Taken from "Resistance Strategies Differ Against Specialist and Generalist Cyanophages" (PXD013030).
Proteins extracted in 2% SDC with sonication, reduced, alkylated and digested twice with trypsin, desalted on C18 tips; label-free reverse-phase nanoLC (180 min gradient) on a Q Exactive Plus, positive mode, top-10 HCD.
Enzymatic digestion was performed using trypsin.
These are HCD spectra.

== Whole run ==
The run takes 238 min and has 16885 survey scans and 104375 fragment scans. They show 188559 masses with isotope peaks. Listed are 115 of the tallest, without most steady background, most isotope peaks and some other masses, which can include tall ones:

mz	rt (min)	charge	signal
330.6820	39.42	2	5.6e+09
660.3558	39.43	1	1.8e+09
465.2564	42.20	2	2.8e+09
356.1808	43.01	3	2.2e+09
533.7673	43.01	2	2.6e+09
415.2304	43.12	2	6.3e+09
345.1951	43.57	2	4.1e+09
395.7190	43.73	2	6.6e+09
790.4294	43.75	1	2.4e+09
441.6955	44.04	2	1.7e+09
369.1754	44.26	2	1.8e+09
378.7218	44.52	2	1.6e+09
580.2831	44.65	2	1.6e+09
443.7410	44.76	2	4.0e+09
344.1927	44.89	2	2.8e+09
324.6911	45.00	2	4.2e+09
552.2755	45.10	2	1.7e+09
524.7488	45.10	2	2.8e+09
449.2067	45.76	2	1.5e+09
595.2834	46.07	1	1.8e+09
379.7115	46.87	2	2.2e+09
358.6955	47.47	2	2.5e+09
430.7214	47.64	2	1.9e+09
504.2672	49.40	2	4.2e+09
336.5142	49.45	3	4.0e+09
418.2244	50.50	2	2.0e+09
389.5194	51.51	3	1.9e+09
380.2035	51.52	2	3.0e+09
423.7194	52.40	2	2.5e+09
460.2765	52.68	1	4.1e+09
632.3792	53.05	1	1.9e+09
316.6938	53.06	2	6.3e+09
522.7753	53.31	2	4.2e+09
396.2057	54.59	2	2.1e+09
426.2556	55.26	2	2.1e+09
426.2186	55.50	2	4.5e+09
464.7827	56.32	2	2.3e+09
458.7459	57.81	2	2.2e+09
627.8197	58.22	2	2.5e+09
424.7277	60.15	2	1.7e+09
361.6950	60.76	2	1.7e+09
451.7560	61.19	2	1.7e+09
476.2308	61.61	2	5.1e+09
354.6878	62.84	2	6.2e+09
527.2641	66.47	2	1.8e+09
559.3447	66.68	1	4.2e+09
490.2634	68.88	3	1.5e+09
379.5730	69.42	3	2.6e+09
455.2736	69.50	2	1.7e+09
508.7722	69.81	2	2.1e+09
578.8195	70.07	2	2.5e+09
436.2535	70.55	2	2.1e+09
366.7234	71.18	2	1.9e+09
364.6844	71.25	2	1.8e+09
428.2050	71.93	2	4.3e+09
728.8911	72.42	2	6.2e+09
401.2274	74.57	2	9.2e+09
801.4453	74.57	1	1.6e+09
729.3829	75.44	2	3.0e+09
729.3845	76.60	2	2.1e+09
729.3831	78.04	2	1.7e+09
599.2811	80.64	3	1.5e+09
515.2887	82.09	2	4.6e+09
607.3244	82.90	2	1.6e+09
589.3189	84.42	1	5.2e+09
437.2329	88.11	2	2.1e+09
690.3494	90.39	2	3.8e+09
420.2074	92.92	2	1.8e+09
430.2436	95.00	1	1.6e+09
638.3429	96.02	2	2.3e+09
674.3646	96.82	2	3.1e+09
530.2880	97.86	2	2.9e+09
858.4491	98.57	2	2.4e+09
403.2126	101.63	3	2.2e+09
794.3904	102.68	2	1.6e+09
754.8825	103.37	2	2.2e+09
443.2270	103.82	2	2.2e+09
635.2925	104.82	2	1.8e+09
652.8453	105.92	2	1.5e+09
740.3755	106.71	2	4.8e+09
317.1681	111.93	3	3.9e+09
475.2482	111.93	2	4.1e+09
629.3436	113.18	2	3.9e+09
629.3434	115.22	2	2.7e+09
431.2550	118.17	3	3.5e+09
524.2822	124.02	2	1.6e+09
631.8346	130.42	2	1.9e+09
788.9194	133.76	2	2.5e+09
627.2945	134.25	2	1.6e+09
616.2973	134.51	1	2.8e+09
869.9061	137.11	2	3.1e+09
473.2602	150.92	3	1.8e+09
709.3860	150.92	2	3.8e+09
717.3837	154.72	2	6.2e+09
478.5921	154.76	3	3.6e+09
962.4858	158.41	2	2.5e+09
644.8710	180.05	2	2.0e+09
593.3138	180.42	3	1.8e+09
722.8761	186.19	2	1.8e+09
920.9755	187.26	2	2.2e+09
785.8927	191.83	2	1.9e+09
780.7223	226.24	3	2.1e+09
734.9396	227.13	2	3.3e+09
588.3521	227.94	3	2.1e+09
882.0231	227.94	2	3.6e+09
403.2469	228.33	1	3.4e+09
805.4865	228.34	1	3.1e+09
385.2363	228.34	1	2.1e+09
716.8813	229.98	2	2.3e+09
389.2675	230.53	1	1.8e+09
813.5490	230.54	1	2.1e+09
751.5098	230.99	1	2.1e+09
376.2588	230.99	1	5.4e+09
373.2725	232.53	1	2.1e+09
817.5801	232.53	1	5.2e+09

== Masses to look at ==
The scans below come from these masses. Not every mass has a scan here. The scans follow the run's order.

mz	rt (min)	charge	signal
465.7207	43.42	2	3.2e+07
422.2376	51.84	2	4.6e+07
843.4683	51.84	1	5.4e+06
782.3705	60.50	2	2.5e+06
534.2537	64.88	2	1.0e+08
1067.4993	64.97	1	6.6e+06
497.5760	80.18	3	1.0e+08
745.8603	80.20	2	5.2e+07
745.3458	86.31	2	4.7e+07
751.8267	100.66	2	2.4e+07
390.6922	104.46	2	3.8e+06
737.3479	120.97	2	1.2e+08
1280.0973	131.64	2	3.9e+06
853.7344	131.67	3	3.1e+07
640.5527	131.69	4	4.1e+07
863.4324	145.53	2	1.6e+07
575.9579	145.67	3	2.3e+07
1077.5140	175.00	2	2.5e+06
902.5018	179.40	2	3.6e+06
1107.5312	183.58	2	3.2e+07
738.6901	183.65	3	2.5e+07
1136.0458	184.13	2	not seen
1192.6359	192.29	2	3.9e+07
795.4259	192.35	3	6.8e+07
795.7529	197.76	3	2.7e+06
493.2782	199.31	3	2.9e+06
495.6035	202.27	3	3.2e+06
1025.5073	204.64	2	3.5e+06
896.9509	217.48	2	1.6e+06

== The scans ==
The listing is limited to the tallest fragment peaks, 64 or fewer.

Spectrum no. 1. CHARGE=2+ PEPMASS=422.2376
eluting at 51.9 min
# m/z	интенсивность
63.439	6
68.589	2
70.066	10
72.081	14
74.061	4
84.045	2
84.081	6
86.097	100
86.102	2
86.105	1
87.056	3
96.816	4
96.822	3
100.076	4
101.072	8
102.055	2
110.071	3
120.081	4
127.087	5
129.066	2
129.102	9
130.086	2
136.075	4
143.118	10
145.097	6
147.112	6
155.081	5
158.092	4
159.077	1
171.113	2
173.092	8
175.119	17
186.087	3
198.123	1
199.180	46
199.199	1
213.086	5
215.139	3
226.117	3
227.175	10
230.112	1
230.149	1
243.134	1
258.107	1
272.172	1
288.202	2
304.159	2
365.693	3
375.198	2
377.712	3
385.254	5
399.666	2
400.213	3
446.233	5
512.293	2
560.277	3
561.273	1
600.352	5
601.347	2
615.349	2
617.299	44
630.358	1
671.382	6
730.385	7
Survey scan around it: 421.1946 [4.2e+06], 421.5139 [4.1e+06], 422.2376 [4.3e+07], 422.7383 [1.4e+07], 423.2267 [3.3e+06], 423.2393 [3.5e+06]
Fragment ions:
84.045,imm E-H2O
86.097,imm L/I
87.056,imm N
102.055,imm E
143.118,internal LG-CO
158.092,y1-NH3
171.113,internal LG
175.119,y1
186.087,internal NA
199.180,a2
227.175,b2
304.159,y2
365.693,y7^2
375.198,y3
446.233,y4
560.277,y5
617.299,y6
730.385,y7
Putative peptide: LLGNAAER
How sure: confident

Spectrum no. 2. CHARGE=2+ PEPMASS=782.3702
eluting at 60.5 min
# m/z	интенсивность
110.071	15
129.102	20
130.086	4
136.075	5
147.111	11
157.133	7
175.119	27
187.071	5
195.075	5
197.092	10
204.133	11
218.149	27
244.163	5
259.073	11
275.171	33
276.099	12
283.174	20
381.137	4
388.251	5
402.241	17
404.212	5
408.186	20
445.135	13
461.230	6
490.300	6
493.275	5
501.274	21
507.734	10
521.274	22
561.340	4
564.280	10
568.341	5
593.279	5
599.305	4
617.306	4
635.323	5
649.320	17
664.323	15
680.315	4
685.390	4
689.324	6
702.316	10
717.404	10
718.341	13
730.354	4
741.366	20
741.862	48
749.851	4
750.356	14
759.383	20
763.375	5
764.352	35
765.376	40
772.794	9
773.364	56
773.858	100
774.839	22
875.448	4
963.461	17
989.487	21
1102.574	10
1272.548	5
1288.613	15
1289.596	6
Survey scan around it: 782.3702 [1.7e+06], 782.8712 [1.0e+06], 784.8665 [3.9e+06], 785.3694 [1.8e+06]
Fragment ions:
129.102,y1-H2O
130.086,y1-NH3
147.111,y1
218.149,y2
259.073,b2-NH3
276.099,b2
404.212,y4
445.135,b4-NH3
507.734,b9-NH3^2
718.341,y13^2
773.364,parent-H2O^2
773.858,parent-NH3^2
989.487,y9
1102.574,y10
1288.613,y12
Putative peptide: QM(+15.99)GELGDK(+57.02)VEADAK
How sure: doubtful
Alternative assignments: QM(+15.99)GELGD(+57.02)KVEADAK (doubtful); QM(+15.99)GELGDKVE(+57.02)ADAK (doubtful); QM(+15.99)GELGDKVEAD(+57.02)AK (doubtful)
The peaks do not settle the modification site.

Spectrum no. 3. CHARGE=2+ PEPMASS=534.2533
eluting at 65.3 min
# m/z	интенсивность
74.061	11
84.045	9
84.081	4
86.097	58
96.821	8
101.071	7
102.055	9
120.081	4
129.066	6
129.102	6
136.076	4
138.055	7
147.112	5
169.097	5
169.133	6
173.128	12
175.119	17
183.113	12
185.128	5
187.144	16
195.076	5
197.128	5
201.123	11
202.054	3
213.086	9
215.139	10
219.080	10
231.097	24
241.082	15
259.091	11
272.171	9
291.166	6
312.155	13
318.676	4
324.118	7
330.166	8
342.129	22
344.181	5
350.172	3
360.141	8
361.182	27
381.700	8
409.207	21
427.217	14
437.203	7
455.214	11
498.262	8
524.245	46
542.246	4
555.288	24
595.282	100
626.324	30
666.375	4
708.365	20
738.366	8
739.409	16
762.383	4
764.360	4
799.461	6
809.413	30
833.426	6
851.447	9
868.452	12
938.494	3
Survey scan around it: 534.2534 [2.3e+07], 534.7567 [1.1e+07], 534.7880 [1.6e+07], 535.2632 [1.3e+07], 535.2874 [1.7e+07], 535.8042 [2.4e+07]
Fragment ions:
74.061,imm T
84.045,imm E-H2O
86.097,imm L/I
102.055,a1
136.076,imm Y
175.119,y1
185.128,internal IA
187.144,internal TI-CO
197.128,internal TI-H2O
215.139,internal TI
231.097,a2
241.082,b2-H2O
259.091,b2
342.129,b3-H2O
344.181,internal ETI
360.141,b3
361.182,y3
455.214,b4-H2O
524.245,y4
595.282,y5
708.365,y6
809.413,y7
Putative peptide: EETIAYGER
How sure: confident

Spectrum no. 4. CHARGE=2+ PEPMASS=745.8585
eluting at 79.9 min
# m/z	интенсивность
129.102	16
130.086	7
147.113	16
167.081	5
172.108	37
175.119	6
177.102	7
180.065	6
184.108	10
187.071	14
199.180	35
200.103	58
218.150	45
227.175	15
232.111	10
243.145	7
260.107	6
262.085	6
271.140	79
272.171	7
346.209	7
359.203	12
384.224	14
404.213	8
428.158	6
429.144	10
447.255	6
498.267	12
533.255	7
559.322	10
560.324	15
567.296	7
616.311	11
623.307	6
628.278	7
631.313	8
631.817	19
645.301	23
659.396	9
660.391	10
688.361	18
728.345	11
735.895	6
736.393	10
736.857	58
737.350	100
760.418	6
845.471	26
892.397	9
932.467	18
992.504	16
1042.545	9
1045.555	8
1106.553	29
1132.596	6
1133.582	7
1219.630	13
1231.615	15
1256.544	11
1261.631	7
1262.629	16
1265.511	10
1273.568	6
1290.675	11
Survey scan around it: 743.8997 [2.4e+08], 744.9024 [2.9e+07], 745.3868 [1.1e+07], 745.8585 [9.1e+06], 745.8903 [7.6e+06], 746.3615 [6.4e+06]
Fragment ions:
129.102,y1-H2O
130.086,y1-NH3
147.113,y1
218.150,y2
232.111,a2
260.107,b2
404.213,y4
428.158,b4-H2O
429.144,b4-NH3
533.255,y5
616.311,y12^2
628.278,b12-H2O^2
736.857,parent-H2O^2
737.350,parent-NH3^2
760.418,y7
932.467,y9
1045.555,y10
1231.615,y12
1256.544,b12-NH3
1273.568,b12
Putative peptide: QMGELGDKVEADAK
How sure: confident

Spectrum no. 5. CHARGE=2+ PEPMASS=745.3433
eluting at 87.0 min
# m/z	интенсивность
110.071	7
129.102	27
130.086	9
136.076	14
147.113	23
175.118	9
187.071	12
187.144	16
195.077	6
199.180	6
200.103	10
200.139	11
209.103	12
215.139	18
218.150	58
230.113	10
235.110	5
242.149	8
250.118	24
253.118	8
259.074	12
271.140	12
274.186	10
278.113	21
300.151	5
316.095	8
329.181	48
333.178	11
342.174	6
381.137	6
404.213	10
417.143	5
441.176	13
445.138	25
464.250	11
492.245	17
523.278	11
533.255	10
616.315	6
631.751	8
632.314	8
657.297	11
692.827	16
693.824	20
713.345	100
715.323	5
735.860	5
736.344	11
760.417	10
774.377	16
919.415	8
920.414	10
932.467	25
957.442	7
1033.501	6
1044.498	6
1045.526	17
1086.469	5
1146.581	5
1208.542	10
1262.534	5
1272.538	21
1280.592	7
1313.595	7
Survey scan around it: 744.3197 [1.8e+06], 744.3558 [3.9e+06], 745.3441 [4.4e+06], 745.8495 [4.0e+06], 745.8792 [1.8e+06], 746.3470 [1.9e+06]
Compared with scan 4, this peptide measures about 1.03 Da lighter. Shared peaks include that scan's y1, y2, y4, y5, y7, y9 and y12^2. Moved by the same mass: that scan's b2 to 259.074, b12 to 1272.538.
Fragment ions:
129.102,y1-H2O
130.086,y1-NH3
147.113,y1
195.077,b2-CH4SO
200.139,y2-H2O
218.150,y2
259.074,b2
316.095,b3
333.178,y3
381.137,b4-CH4SO
404.213,y4
417.143,a4
445.138,b4
523.278,y10^2
533.255,y5
616.315,y12^2
713.345,parent-CH4SO^2
736.344,parent-H2O^2
760.417,y7
932.467,y9
957.442,b9
1086.469,b10
1208.542,b12-CH4SO
1272.538,b12
Putative peptide: (-17.03)-QM(+15.99)GELGDKVEADAK
How sure: confident

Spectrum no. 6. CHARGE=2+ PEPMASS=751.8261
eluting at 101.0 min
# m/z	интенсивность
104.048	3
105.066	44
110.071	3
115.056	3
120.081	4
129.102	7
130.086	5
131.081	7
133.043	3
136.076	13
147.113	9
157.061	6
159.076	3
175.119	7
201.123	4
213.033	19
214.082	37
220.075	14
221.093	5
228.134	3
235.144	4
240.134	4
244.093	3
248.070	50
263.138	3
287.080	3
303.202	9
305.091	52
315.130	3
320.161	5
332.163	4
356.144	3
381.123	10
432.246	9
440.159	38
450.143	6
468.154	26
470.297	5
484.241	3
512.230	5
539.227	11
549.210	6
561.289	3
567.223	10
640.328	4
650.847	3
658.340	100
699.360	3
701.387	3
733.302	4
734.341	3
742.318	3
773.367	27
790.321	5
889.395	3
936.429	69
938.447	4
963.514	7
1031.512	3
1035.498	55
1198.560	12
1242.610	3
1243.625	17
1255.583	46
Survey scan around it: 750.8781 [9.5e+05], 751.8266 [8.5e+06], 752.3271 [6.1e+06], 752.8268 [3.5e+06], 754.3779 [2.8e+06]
Fragment ions:
129.102,y1-H2O
130.086,y1-NH3
133.043,imm C(cam)
136.076,imm Y
147.113,y1
220.075,a2
221.093,internal GY
235.144,internal YV-CO
248.070,b2
263.138,internal YV
287.080,b3-H2O
303.202,y3
305.091,b3
320.161,internal GYV
356.144,internal PEE
381.123,internal C(+57.02)GY
432.246,y4
440.159,a4
450.143,b4-H2O
468.154,b4
512.230,internal PEEGV
539.227,a5
549.210,b5-H2O
561.289,y5
567.223,b5
640.328,y6-H2O
658.340,y6
773.367,y7
936.429,y8
1035.498,y9
1198.560,y10
1255.583,y11
Putative peptide: SC(+57.02)GYVYDPEEGVK
How sure: confident

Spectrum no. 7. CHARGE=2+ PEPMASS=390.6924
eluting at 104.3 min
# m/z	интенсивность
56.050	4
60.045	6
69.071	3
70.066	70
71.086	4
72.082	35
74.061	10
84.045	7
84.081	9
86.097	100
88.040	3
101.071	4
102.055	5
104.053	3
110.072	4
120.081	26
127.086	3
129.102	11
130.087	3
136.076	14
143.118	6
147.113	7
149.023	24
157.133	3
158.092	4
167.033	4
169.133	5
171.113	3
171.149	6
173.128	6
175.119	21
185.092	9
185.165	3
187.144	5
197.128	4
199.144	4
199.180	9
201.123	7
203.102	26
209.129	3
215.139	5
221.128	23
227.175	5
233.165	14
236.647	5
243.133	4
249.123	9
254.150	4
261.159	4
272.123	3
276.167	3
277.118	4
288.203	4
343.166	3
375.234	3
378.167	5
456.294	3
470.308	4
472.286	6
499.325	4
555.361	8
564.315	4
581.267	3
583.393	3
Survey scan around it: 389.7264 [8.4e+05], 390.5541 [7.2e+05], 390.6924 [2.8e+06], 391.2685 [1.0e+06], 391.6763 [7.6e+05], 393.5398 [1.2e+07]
Fragment ions: none made
Putative peptide: unknown

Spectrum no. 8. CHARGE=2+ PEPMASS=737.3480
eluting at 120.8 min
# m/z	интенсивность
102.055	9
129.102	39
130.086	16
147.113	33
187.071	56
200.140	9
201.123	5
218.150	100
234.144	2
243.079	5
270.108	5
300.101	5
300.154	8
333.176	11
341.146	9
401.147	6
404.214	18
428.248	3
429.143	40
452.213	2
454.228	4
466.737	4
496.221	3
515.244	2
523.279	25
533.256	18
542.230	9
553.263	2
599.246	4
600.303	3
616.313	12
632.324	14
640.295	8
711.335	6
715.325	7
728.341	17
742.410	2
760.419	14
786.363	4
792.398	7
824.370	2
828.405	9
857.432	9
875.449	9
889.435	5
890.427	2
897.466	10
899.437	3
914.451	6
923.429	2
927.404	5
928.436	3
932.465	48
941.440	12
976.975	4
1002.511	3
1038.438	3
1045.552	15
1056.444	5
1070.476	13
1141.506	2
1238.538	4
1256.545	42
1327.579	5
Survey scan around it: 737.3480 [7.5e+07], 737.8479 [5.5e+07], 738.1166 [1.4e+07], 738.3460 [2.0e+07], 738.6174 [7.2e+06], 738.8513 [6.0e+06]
Compared with scan 5, the neutral mass is about 15.99 Da lighter. Recurring here: scan 5's y2, y3, y4, y5, y7, y9, y10^2 and y12^2. Shifted by that mass: scan 5's b2 to 243.079, b3 to 300.101, b4 to 429.143, b9 to 941.440, b10 to 1070.476.
Fragment ions:
102.055,imm E
129.102,y1-H2O
130.086,y1-NH3
147.113,y1
187.071,internal GE
200.140,y2-H2O
201.123,y2-NH3
218.150,y2
243.079,b2
300.101,b3
300.154,internal GEL
333.176,y3
401.147,a4
404.214,y4
428.248,internal KVEA
429.143,b4
466.737,y9^2
515.244,y5-H2O
523.279,y10^2
533.256,y5
542.230,b5
599.246,b6
616.313,y12^2
632.324,y6
728.341,parent-H2O^2
742.410,y7-H2O
760.419,y7
857.432,y8-H2O
875.449,y8
914.451,y9-H2O
923.429,b9-H2O
932.465,y9
941.440,b9
1045.552,y10
1070.476,b10
1238.538,b12-H2O
1256.545,b12
1327.579,b13
Putative peptide: (-17.03)-QMGELGDKVEADAK
How sure: confident

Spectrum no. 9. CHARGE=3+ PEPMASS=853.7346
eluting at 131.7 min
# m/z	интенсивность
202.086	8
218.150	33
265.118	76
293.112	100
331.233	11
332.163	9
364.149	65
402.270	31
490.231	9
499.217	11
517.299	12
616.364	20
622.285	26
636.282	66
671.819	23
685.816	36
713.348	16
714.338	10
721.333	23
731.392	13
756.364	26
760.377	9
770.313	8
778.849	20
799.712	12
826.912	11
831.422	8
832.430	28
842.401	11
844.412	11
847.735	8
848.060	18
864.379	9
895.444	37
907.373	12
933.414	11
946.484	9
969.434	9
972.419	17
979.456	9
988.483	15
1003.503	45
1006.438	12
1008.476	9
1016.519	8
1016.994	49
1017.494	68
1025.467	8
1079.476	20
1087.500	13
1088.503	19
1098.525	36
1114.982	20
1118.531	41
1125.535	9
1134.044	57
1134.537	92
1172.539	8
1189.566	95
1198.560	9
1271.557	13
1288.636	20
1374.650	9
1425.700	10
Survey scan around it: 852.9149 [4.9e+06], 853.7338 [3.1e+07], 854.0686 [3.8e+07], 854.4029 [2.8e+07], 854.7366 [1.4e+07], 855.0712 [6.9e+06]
Fragment ions:
218.150,y2
265.118,a2
293.112,b2
331.233,y3
364.149,b3
402.270,y4
517.299,y5
616.364,y6
636.282,b10^2
685.816,b11^2
713.348,y14^2
721.333,b12^2
731.392,y7
756.364,y21^3
770.313,b6
778.849,b13^2
826.912,y16^2
847.735,parent-H2O^3
848.060,parent-NH3^3
864.379,b15^2
895.444,y17^2
907.373,b7
946.484,y9
972.419,b17^2
988.483,y18^2
1003.503,y10
1006.438,b8
1008.476,y19-NH3^2
1016.994,y19^2
1017.494,y19^2 M+1
1098.525,y20^2
1114.982,b20^2
1118.531,y11
1125.535,y21-NH3^2
1134.044,y21^2
1134.537,y21^2 M+1
1172.539,y12-NH3
1189.566,y12
1198.560,y22^2
1271.557,b10
1288.636,y13
1425.700,y14
Putative peptide: YEAYGWHVQHVADGNTDVDAIAK
How sure: confident

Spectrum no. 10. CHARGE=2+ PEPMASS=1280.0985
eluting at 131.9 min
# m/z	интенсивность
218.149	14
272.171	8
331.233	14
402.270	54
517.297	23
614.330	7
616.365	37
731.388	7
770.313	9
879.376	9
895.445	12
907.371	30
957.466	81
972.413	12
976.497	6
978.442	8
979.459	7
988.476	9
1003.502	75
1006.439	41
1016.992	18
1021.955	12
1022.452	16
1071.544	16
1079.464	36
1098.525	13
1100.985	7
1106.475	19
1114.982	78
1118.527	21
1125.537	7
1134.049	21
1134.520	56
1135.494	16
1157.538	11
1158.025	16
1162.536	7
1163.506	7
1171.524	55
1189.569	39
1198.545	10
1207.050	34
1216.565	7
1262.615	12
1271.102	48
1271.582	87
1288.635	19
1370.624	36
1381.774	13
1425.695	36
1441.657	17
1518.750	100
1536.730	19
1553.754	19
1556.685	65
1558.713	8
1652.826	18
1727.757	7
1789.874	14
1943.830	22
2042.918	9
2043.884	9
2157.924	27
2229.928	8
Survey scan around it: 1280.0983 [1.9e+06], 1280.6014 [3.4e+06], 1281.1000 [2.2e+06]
Same neutral mass as scan 9, in a different charge state and at about the same time. The peaks in common include scan 9's y12, y13, y14, y17^2, y18^2, y19^2, y20^2 and y21^2.
Fragment ions:
218.149,y2
331.233,y3
402.270,y4
517.297,y5
616.365,y6
731.388,y7
770.313,b6
879.376,a7
895.445,y17^2
907.371,b7
972.413,b17^2
978.442,a8
988.476,y18^2
1003.502,y10
1006.439,b8
1016.992,y19^2
1021.955,b18^2
1022.452,b18^2 M+1
1079.464,b19^2
1098.525,y20^2
1106.475,b20-NH3^2
1114.982,b20^2
1118.527,y11
1125.537,y21-NH3^2
1134.049,y21^2
1171.524,b21^2
1189.569,y12
1207.050,b22^2
1271.102,parent-H2O^2
1288.635,y13
1370.624,b11
1425.695,y14
1441.657,b12
1536.730,y15-NH3
1553.754,y15
1556.685,b13
1652.826,y16
1727.757,b15
1789.874,y17
1943.830,b17
2157.924,b19
Putative peptide: YEAYGWHVQHVADGNTDVDAIAK
How sure: confident

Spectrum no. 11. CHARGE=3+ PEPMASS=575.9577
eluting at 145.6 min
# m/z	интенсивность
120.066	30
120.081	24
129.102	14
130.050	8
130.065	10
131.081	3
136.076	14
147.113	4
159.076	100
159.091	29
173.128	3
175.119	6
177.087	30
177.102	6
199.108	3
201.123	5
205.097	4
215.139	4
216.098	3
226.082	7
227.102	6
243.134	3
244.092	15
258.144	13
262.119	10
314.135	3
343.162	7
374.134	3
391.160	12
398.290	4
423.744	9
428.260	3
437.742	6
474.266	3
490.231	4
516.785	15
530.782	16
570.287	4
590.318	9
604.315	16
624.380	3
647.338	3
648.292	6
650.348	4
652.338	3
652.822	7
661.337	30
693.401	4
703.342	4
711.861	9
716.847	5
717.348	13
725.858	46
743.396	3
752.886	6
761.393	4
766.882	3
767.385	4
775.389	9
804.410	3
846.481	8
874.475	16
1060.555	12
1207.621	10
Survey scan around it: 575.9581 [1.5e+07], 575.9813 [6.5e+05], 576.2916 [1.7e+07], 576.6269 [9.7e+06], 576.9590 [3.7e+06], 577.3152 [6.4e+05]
Fragment ions:
120.066,y1
120.081,imm F
136.076,imm Y
159.076,y2-H2O
159.091,imm W
177.087,y2
199.108,internal PE-CO
216.098,internal NE-CO
226.082,internal NE-H2O
227.102,internal PE
244.092,internal NE
258.144,y3-H2O
262.119,internal FN
314.135,internal PES
343.162,internal NEV
391.160,internal FNE
398.290,b3
437.742,b7^2
490.231,internal FNEV
530.782,b8^2
570.287,parent-NH3^3
604.315,b9^2
624.380,b5
648.292,y6-H2O
652.338,b10-H2O^2
652.822,b10-NH3^2
661.337,b10^2
693.401,b6-H2O
716.847,b11-H2O^2
717.348,b11-NH3^2
725.858,b11^2
766.882,b12-NH3^2
767.385,b12-NH3^2 M+1
775.389,b12^2
846.481,a7
874.475,b7
1060.555,b8
1207.621,b9
Putative peptide: IKRPESYWFNEVGT
How sure: confident

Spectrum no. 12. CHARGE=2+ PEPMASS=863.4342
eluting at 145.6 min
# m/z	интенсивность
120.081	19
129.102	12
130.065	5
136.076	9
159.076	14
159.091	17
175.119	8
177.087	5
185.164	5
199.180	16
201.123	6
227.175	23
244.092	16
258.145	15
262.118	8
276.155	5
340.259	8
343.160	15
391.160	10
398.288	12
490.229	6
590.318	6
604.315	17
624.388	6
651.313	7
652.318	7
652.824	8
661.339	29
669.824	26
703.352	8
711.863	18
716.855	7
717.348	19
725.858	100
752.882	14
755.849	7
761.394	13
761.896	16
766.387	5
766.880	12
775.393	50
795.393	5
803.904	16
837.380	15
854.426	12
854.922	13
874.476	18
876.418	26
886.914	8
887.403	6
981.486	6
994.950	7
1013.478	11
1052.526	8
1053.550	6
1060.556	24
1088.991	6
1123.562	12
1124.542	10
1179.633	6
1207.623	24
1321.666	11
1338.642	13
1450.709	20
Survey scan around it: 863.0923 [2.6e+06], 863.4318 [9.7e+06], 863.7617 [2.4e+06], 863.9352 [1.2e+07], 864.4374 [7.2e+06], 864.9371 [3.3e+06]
The same neutral mass as scan 11, at another charge and at about the same time. Shared peaks include scan 11's b7, b8, b9, b9^2, b10^2, b11^2, b12^2 and y2.
Fragment ions:
120.081,imm F
136.076,imm Y
159.076,y2-H2O
159.091,imm W
177.087,y2
244.092,internal NE
258.145,y3-H2O
262.118,internal FN
276.155,y3
343.160,internal NEV
391.160,internal FNE
398.288,b3
490.229,internal FNEV
604.315,b9^2
624.388,b5
652.824,b10-NH3^2
661.339,b10^2
716.855,b11-H2O^2
717.348,b11-NH3^2
725.858,b11^2
766.387,b12-H2O^2
766.880,b12-NH3^2
775.393,b12^2
795.393,b13-NH3^2
803.904,b13^2
854.426,parent-H2O^2
854.922,parent-NH3^2
874.476,b7
1060.556,b8
1179.633,a9
1207.623,b9
1321.666,b10
1450.709,b11
Putative peptide: IKRPESYWFNEVGT
How sure: confident

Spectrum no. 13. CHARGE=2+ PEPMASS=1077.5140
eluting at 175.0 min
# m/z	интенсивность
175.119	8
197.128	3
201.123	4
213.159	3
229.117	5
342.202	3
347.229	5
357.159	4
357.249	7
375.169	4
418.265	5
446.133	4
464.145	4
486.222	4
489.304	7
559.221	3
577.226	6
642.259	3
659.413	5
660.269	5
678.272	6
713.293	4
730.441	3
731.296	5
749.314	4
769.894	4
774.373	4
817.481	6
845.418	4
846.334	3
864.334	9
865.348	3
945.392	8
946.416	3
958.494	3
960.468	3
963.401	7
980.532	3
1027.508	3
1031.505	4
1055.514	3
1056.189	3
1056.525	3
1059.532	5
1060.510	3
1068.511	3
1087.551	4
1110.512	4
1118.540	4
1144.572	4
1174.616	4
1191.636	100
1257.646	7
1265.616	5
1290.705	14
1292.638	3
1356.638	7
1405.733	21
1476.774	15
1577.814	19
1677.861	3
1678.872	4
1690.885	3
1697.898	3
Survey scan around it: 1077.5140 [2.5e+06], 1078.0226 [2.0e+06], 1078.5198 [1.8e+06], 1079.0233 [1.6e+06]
Fragment ions:
197.128,internal VP
201.123,internal SI
347.229,y3
357.159,internal TC(+57.02)L-H2O
375.169,internal TC(+57.02)L
418.265,y4
446.133,b4-H2O
464.145,b4
489.304,y5
559.221,b5-H2O
577.226,b5
659.413,y7
660.269,b6-H2O
678.272,b6
730.441,y8
731.296,b7-H2O
749.314,b7
817.481,y9
846.334,b8-H2O
864.334,b8
945.392,b9-H2O
963.401,b9
980.532,y10
1068.511,parent-H2O^2
1174.616,y12-NH3
1191.636,y12
1290.705,y13
1405.733,y14
1476.774,y15
1577.814,y16
1690.885,y17
Putative peptide: DSTC(+57.02)LTADVPNYSAGLAASIK
How sure: fairly confident

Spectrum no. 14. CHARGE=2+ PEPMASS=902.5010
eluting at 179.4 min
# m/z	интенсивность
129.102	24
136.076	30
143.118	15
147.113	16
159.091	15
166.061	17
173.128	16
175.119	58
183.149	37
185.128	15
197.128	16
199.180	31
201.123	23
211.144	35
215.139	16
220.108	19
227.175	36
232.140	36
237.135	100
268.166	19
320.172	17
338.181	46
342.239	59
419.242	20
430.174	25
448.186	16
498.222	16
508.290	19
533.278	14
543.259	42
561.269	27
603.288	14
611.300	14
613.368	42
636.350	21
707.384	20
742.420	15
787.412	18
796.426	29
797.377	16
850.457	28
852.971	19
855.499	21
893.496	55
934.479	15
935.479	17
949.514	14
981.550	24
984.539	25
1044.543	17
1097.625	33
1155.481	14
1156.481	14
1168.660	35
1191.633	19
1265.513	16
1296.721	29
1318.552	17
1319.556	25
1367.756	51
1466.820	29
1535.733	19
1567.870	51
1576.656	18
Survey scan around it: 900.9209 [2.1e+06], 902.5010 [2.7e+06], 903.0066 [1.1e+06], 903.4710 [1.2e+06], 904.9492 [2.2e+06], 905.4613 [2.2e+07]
Fragment ions:
173.128,internal TV-CO
175.119,y1
183.149,internal PL-CO
185.128,internal AL
199.180,internal LL-CO
201.123,internal TV
211.144,internal PL
227.175,internal LL
237.135,b2
320.172,b3-H2O
338.181,b3
419.242,b4-H2O
508.290,b5
613.368,y5
636.350,b6
707.384,b7
742.420,y6
852.971,y15^2
855.499,y7
893.496,parent-H2O^2
949.514,b9
984.539,y8
1097.625,y9
1168.660,y10
1191.633,b11
1296.721,y11
1367.756,y12
1466.820,y13
1567.870,y14
Putative peptide: VHTVAQALELEPLLDR
How sure: confident

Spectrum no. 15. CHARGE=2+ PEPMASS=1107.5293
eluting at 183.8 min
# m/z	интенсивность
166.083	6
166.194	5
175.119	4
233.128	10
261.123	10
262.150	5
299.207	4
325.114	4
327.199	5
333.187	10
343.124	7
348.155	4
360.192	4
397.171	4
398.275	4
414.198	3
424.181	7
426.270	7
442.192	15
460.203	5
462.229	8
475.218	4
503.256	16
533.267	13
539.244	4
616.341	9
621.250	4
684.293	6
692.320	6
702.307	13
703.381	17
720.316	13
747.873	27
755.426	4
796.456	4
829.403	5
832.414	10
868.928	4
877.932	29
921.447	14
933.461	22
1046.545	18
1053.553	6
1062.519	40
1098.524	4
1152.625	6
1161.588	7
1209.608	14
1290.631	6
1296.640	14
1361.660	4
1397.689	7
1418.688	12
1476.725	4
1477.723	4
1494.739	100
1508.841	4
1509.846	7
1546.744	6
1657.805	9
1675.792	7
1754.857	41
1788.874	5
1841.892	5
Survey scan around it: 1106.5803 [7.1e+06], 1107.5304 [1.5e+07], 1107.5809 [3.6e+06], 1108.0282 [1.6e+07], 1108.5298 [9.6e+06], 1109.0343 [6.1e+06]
Fragment ions:
175.119,y1
233.128,internal PY-CO
261.123,internal PY
262.150,y2
333.187,y3
348.155,internal SPY
442.192,b5-H2O
460.203,b5
462.229,y4
533.267,y5
539.244,b6-H2O
692.320,a7
702.307,b7-H2O
720.316,b7
747.873,y14^2
829.403,y15^2
832.414,y8
868.928,y16-H2O^2
877.932,y16^2
921.447,y17^2
933.461,y9
1046.545,y10
1098.524,parent-H2O^2
1209.608,y11
1296.640,y12
1397.689,y13
1476.725,y14-H2O
1477.723,y14-NH3
1494.739,y14
1657.805,y15
1754.857,y16
1841.892,y17
Putative peptide: VDGTSPYPTSYLTEGLAEASR
How sure: confident

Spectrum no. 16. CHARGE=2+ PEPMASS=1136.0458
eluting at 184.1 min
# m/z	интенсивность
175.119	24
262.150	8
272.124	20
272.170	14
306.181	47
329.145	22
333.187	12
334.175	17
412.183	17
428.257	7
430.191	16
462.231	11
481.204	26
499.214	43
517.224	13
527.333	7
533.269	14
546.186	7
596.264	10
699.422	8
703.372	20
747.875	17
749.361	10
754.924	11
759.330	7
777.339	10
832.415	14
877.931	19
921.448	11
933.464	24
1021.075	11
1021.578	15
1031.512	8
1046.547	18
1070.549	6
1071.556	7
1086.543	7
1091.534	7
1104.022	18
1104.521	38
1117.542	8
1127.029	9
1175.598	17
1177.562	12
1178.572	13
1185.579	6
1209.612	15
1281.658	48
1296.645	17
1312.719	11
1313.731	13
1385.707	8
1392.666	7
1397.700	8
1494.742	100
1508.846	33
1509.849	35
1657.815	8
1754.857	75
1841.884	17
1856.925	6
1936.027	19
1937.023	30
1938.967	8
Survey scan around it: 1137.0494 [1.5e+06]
Against scan 15, the neutral mass is about 57.03 Da heavier. The peaks in common include scan 15's y13, y14, y14^2, y15, y16, y16^2, y17 and y17^2. Moved by the same mass: that scan's b5 to 517.224, b7 to 777.339.
Fragment ions:
175.119,y1
262.150,y2
272.124,b2
329.145,b3
333.187,y3
412.183,b4-H2O
430.191,b4
462.231,y4
499.214,b5-H2O
517.224,b5
533.269,y5
596.264,b6-H2O
703.372,y7
747.875,y14^2
759.330,b7-H2O
777.339,b7
832.415,y8
877.931,y16^2
921.448,y17^2
933.464,y9
1046.547,y10
1127.029,parent-H2O^2
1209.612,y11
1296.645,y12
1397.700,y13
1494.742,y14
1657.815,y15
1754.857,y16
1841.884,y17
Putative peptide: (+57.02)-VDGTSPYPTSYLTEGLAEASR
How sure: tentative
Alternative assignments: VD(+57.02)GTSPYPTSYLTEGLAEASR (doubtful)
The peaks do not settle the modification site.

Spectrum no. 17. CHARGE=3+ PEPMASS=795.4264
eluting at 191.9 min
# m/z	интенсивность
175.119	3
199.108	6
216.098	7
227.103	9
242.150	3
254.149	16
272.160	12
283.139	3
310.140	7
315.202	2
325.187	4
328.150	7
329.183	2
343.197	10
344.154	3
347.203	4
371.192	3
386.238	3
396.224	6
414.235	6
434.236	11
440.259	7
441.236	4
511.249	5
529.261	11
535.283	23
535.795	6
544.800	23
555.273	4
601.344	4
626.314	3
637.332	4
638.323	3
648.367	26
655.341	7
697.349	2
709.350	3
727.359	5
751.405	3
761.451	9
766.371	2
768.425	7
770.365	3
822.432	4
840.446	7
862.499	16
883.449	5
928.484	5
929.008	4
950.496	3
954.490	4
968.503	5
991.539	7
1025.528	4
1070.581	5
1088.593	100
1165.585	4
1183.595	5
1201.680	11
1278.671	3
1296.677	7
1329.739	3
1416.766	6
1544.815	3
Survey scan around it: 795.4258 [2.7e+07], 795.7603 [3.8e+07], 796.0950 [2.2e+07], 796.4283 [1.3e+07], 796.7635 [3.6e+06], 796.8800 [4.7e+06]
Fragment ions:
175.119,y1
199.108,internal PT
216.098,internal QS
227.103,internal PE
242.150,internal LQ
254.149,b3-H2O
272.160,b3
310.140,internal PET-H2O
315.202,a4
325.187,b4-H2O
328.150,internal PET
329.183,internal LQS
343.197,b4
344.154,internal QSQ
347.203,y3
371.192,internal IAAD
386.238,a5
396.224,b5-H2O
414.235,b5
434.236,y4
441.236,internal LPET
511.249,b6-H2O
529.261,b6
535.283,y5
535.795,y10-H2O^2
544.800,y10^2
601.344,y11^2
626.314,b7
648.367,y6
655.341,internal PTLQSQ
709.350,b8-H2O
727.359,b8
761.451,y7
822.432,b9-H2O
840.446,b9
862.499,y8
950.496,b10-H2O
968.503,b10
991.539,y9
1070.581,y10-H2O
1088.593,y10
1165.585,b12-H2O
1183.595,b12
1201.680,y11
1278.671,b13-H2O
1296.677,b13
1329.739,y12
1416.766,y13
1544.815,y14
Putative peptide: ASIAADPTLQSQLPETLLTSTAR
How sure: confident

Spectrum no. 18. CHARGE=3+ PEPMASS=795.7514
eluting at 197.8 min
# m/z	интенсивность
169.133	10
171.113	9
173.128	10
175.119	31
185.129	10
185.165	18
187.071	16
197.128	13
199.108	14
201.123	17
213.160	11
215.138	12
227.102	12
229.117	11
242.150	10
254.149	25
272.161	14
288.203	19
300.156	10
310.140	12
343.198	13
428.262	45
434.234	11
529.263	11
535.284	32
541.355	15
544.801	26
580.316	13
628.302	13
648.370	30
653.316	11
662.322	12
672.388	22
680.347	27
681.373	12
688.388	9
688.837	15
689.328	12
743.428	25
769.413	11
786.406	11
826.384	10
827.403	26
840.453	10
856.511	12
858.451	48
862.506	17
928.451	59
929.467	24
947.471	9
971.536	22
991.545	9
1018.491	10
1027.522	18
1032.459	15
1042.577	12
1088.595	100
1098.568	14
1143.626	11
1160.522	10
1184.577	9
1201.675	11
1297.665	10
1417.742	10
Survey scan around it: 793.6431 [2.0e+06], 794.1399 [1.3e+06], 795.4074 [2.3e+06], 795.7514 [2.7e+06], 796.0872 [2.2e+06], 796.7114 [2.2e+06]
Compared with scan 17, this peptide measures about 0.98 Da heavier. The peaks in common include that scan's y4, y5, y6, y8, y9, y10, y10^2 and y11. Shifted by that mass: that scan's b12 to 1184.577, b13 to 1297.665, y13 to 1417.742.
Fragment ions:
175.119,y1
254.149,b3-H2O
272.161,b3
343.198,b4
434.234,y4
529.263,b6
535.284,y5
544.801,y10^2
648.370,y6
840.453,b9
862.506,y8
991.545,y9
1088.595,y10
1184.577,b12
1201.675,y11
1297.665,b13
1417.742,y13
Putative peptide: ASIAADPTLQSQ(+0.98)LPETLLTSTAR
How sure: leaning
Alternative assignments: ASIAADPTLQ(+0.98)SQLPETLLTSTAR (doubtful)
The peaks do not settle the modification site.

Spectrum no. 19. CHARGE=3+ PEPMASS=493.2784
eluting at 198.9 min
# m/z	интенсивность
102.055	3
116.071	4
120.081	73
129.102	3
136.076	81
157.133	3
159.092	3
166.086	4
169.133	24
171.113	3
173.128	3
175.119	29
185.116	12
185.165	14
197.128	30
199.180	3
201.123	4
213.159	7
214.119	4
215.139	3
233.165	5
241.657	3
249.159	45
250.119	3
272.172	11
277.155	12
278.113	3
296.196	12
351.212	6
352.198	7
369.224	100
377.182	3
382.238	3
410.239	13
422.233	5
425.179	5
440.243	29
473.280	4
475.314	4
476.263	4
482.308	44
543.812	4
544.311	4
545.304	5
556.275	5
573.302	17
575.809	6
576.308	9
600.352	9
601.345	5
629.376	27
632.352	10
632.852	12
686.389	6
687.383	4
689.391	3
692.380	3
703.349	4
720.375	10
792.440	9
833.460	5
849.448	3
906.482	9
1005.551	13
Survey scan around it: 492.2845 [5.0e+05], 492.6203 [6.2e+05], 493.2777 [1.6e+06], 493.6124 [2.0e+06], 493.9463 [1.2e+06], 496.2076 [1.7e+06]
Fragment ions:
120.081,imm F
136.076,imm Y
169.133,internal PV-CO
175.119,y1
185.116,y3^2
197.128,internal PV
214.119,internal VN
241.657,y4^2
249.159,a2
250.119,internal NY-CO
272.172,y2
277.155,b2
278.113,internal NY
296.196,internal PVV
351.212,y3-H2O
352.198,y3-NH3
369.224,y3
377.182,internal VNY
410.239,internal PVVN
425.179,internal NYF
473.280,b4
482.308,y4
573.302,internal PVVNY
601.345,y10^2
629.376,y5
686.389,b6
720.375,internal PVVNYF
792.440,y6
849.448,b7
906.482,y7
1005.551,y8
Putative peptide: LYPVVNYFIPPR
How sure: confident

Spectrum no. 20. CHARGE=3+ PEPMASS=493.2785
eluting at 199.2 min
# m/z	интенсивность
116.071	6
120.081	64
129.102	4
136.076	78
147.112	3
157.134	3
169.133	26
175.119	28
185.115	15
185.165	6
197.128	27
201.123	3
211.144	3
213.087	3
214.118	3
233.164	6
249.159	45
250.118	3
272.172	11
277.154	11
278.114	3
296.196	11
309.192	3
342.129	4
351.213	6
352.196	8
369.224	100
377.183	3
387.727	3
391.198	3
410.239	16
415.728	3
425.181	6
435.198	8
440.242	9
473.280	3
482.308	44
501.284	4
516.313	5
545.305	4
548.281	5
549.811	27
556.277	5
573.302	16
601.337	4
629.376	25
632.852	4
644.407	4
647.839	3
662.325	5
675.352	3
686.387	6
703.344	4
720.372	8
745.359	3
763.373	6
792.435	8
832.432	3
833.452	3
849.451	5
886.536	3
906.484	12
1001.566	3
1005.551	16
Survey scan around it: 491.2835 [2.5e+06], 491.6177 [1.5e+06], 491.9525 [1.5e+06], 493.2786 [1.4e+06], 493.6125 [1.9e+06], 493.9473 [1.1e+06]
The same precursor as scan 19 and at about the same time. Shared peaks include that scan's y3, y3^2, y4, y5, y6, y7, y8 and y10^2.
Fragment ions:
120.081,imm F
136.076,imm Y
169.133,internal PV-CO
175.119,y1
185.115,y3^2
197.128,internal PV
211.144,internal IP
214.118,internal VN
249.159,a2
250.118,internal NY-CO
272.172,y2
277.154,b2
278.114,internal NY
296.196,internal PVV
351.213,y3-H2O
352.196,y3-NH3
369.224,y3
377.183,internal VNY
410.239,internal PVVN
425.181,internal NYF
473.280,b4
482.308,y4
573.302,internal PVVNY
601.337,y10^2
629.376,y5
686.387,b6
720.372,internal PVVNYF
792.435,y6
849.451,b7
906.484,y7
1005.551,y8
Putative peptide: LYPVVNYFIPPR
How sure: confident

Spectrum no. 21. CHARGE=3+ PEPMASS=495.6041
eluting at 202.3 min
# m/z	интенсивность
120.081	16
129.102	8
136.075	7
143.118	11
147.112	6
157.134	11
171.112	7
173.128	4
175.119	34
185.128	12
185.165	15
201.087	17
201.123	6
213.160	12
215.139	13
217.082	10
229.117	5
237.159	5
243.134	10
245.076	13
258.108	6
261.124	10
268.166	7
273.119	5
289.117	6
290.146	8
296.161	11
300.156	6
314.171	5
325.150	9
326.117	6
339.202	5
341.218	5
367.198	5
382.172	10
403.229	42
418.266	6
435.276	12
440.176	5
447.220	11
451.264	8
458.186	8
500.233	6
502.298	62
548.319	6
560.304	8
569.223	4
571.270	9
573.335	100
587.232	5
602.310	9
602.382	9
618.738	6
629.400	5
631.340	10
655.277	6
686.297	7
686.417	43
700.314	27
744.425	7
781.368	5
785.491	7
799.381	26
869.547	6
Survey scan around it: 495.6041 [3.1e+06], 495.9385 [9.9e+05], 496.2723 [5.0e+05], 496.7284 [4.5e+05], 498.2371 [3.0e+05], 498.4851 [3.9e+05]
Fragment ions:
143.118,internal AV-CO
157.134,internal LA-CO
171.112,internal AV
175.119,y1
185.128,internal LA
185.165,internal VL-CO
201.087,internal AE
201.123,internal EV-CO
213.160,internal VL
215.139,a2
229.117,internal EV
243.134,b2
258.108,internal EGA
273.119,y2-NH3
290.146,y2
300.156,b3
403.229,y3
500.233,b5
502.298,y4
571.270,b6
573.335,y5
686.417,y6
700.314,b7
781.368,b8-H2O
785.491,y7
799.381,b8
Putative peptide: LEGAEAEVLAVIDR
How sure: confident

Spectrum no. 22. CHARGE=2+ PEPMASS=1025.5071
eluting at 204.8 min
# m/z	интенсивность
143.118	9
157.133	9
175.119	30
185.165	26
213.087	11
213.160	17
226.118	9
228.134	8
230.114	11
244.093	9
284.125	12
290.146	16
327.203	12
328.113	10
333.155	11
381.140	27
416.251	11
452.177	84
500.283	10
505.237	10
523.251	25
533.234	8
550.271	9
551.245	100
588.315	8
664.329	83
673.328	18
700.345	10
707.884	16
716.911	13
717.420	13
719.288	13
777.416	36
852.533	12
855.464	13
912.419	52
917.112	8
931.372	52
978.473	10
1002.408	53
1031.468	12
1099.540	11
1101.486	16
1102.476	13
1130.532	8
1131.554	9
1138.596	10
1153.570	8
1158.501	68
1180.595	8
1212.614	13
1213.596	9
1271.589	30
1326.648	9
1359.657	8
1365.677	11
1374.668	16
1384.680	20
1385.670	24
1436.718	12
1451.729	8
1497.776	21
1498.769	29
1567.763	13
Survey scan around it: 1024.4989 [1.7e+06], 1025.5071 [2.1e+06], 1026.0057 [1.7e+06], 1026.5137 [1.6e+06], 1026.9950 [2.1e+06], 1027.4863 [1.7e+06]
Fragment ions: none made
Putative peptide: not identified

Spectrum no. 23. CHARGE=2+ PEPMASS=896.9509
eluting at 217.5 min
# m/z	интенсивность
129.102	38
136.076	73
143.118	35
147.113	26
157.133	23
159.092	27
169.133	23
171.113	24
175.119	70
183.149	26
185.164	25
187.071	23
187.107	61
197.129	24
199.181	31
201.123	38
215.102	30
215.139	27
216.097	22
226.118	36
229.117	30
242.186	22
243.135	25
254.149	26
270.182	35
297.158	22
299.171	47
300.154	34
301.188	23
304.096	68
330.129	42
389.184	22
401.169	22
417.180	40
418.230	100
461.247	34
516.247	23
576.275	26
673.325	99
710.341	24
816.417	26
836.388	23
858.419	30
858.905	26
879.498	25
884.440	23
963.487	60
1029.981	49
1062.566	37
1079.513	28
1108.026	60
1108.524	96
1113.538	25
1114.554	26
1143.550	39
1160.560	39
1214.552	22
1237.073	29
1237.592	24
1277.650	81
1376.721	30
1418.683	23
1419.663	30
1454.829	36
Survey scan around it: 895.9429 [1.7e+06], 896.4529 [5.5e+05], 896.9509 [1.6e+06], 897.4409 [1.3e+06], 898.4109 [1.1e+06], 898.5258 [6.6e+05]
Fragment ions:
175.119,y1
304.096,b3
389.184,a4
417.180,b4
516.247,b5
816.417,y7
963.487,y8
1062.566,y9
1277.650,y11
1376.721,y12
Putative peptide: DMGLVSQVFDQDVLAR
How sure: fairly confident

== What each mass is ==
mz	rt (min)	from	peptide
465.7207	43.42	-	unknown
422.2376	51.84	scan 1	LLGNAAER
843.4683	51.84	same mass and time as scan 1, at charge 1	LLGNAAER
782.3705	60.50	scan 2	QM(+15.99)GELGDK(+57.02)VEADAK (only a guess)
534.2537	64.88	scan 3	EETIAYGER
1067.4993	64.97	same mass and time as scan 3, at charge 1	EETIAYGER
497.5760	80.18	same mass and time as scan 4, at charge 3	QMGELGDKVEADAK
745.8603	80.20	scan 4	QMGELGDKVEADAK
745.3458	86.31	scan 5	(-17.03)-QM(+15.99)GELGDKVEADAK
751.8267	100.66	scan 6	SC(+57.02)GYVYDPEEGVK
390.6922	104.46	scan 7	unknown
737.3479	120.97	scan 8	(-17.03)-QMGELGDKVEADAK
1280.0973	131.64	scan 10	YEAYGWHVQHVADGNTDVDAIAK
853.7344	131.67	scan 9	YEAYGWHVQHVADGNTDVDAIAK
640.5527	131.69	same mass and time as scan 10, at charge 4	YEAYGWHVQHVADGNTDVDAIAK
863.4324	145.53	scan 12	IKRPESYWFNEVGT
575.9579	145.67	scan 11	IKRPESYWFNEVGT
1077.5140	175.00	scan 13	DSTC(+57.02)LTADVPNYSAGLAASIK
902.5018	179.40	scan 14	VHTVAQALELEPLLDR
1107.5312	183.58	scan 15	VDGTSPYPTSYLTEGLAEASR
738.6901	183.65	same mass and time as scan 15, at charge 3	VDGTSPYPTSYLTEGLAEASR
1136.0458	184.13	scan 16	(+57.02)-VDGTSPYPTSYLTEGLAEASR (uncertain)
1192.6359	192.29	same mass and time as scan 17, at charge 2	ASIAADPTLQSQLPETLLTSTAR
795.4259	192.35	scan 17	ASIAADPTLQSQLPETLLTSTAR
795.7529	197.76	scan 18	ASIAADPTLQSQ(+0.98)LPETLLTSTAR (site uncertain)
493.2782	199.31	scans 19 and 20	LYPVVNYFIPPR
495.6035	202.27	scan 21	LEGAEAEVLAVIDR
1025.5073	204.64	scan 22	unknown
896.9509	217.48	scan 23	DMGLVSQVFDQDVLAR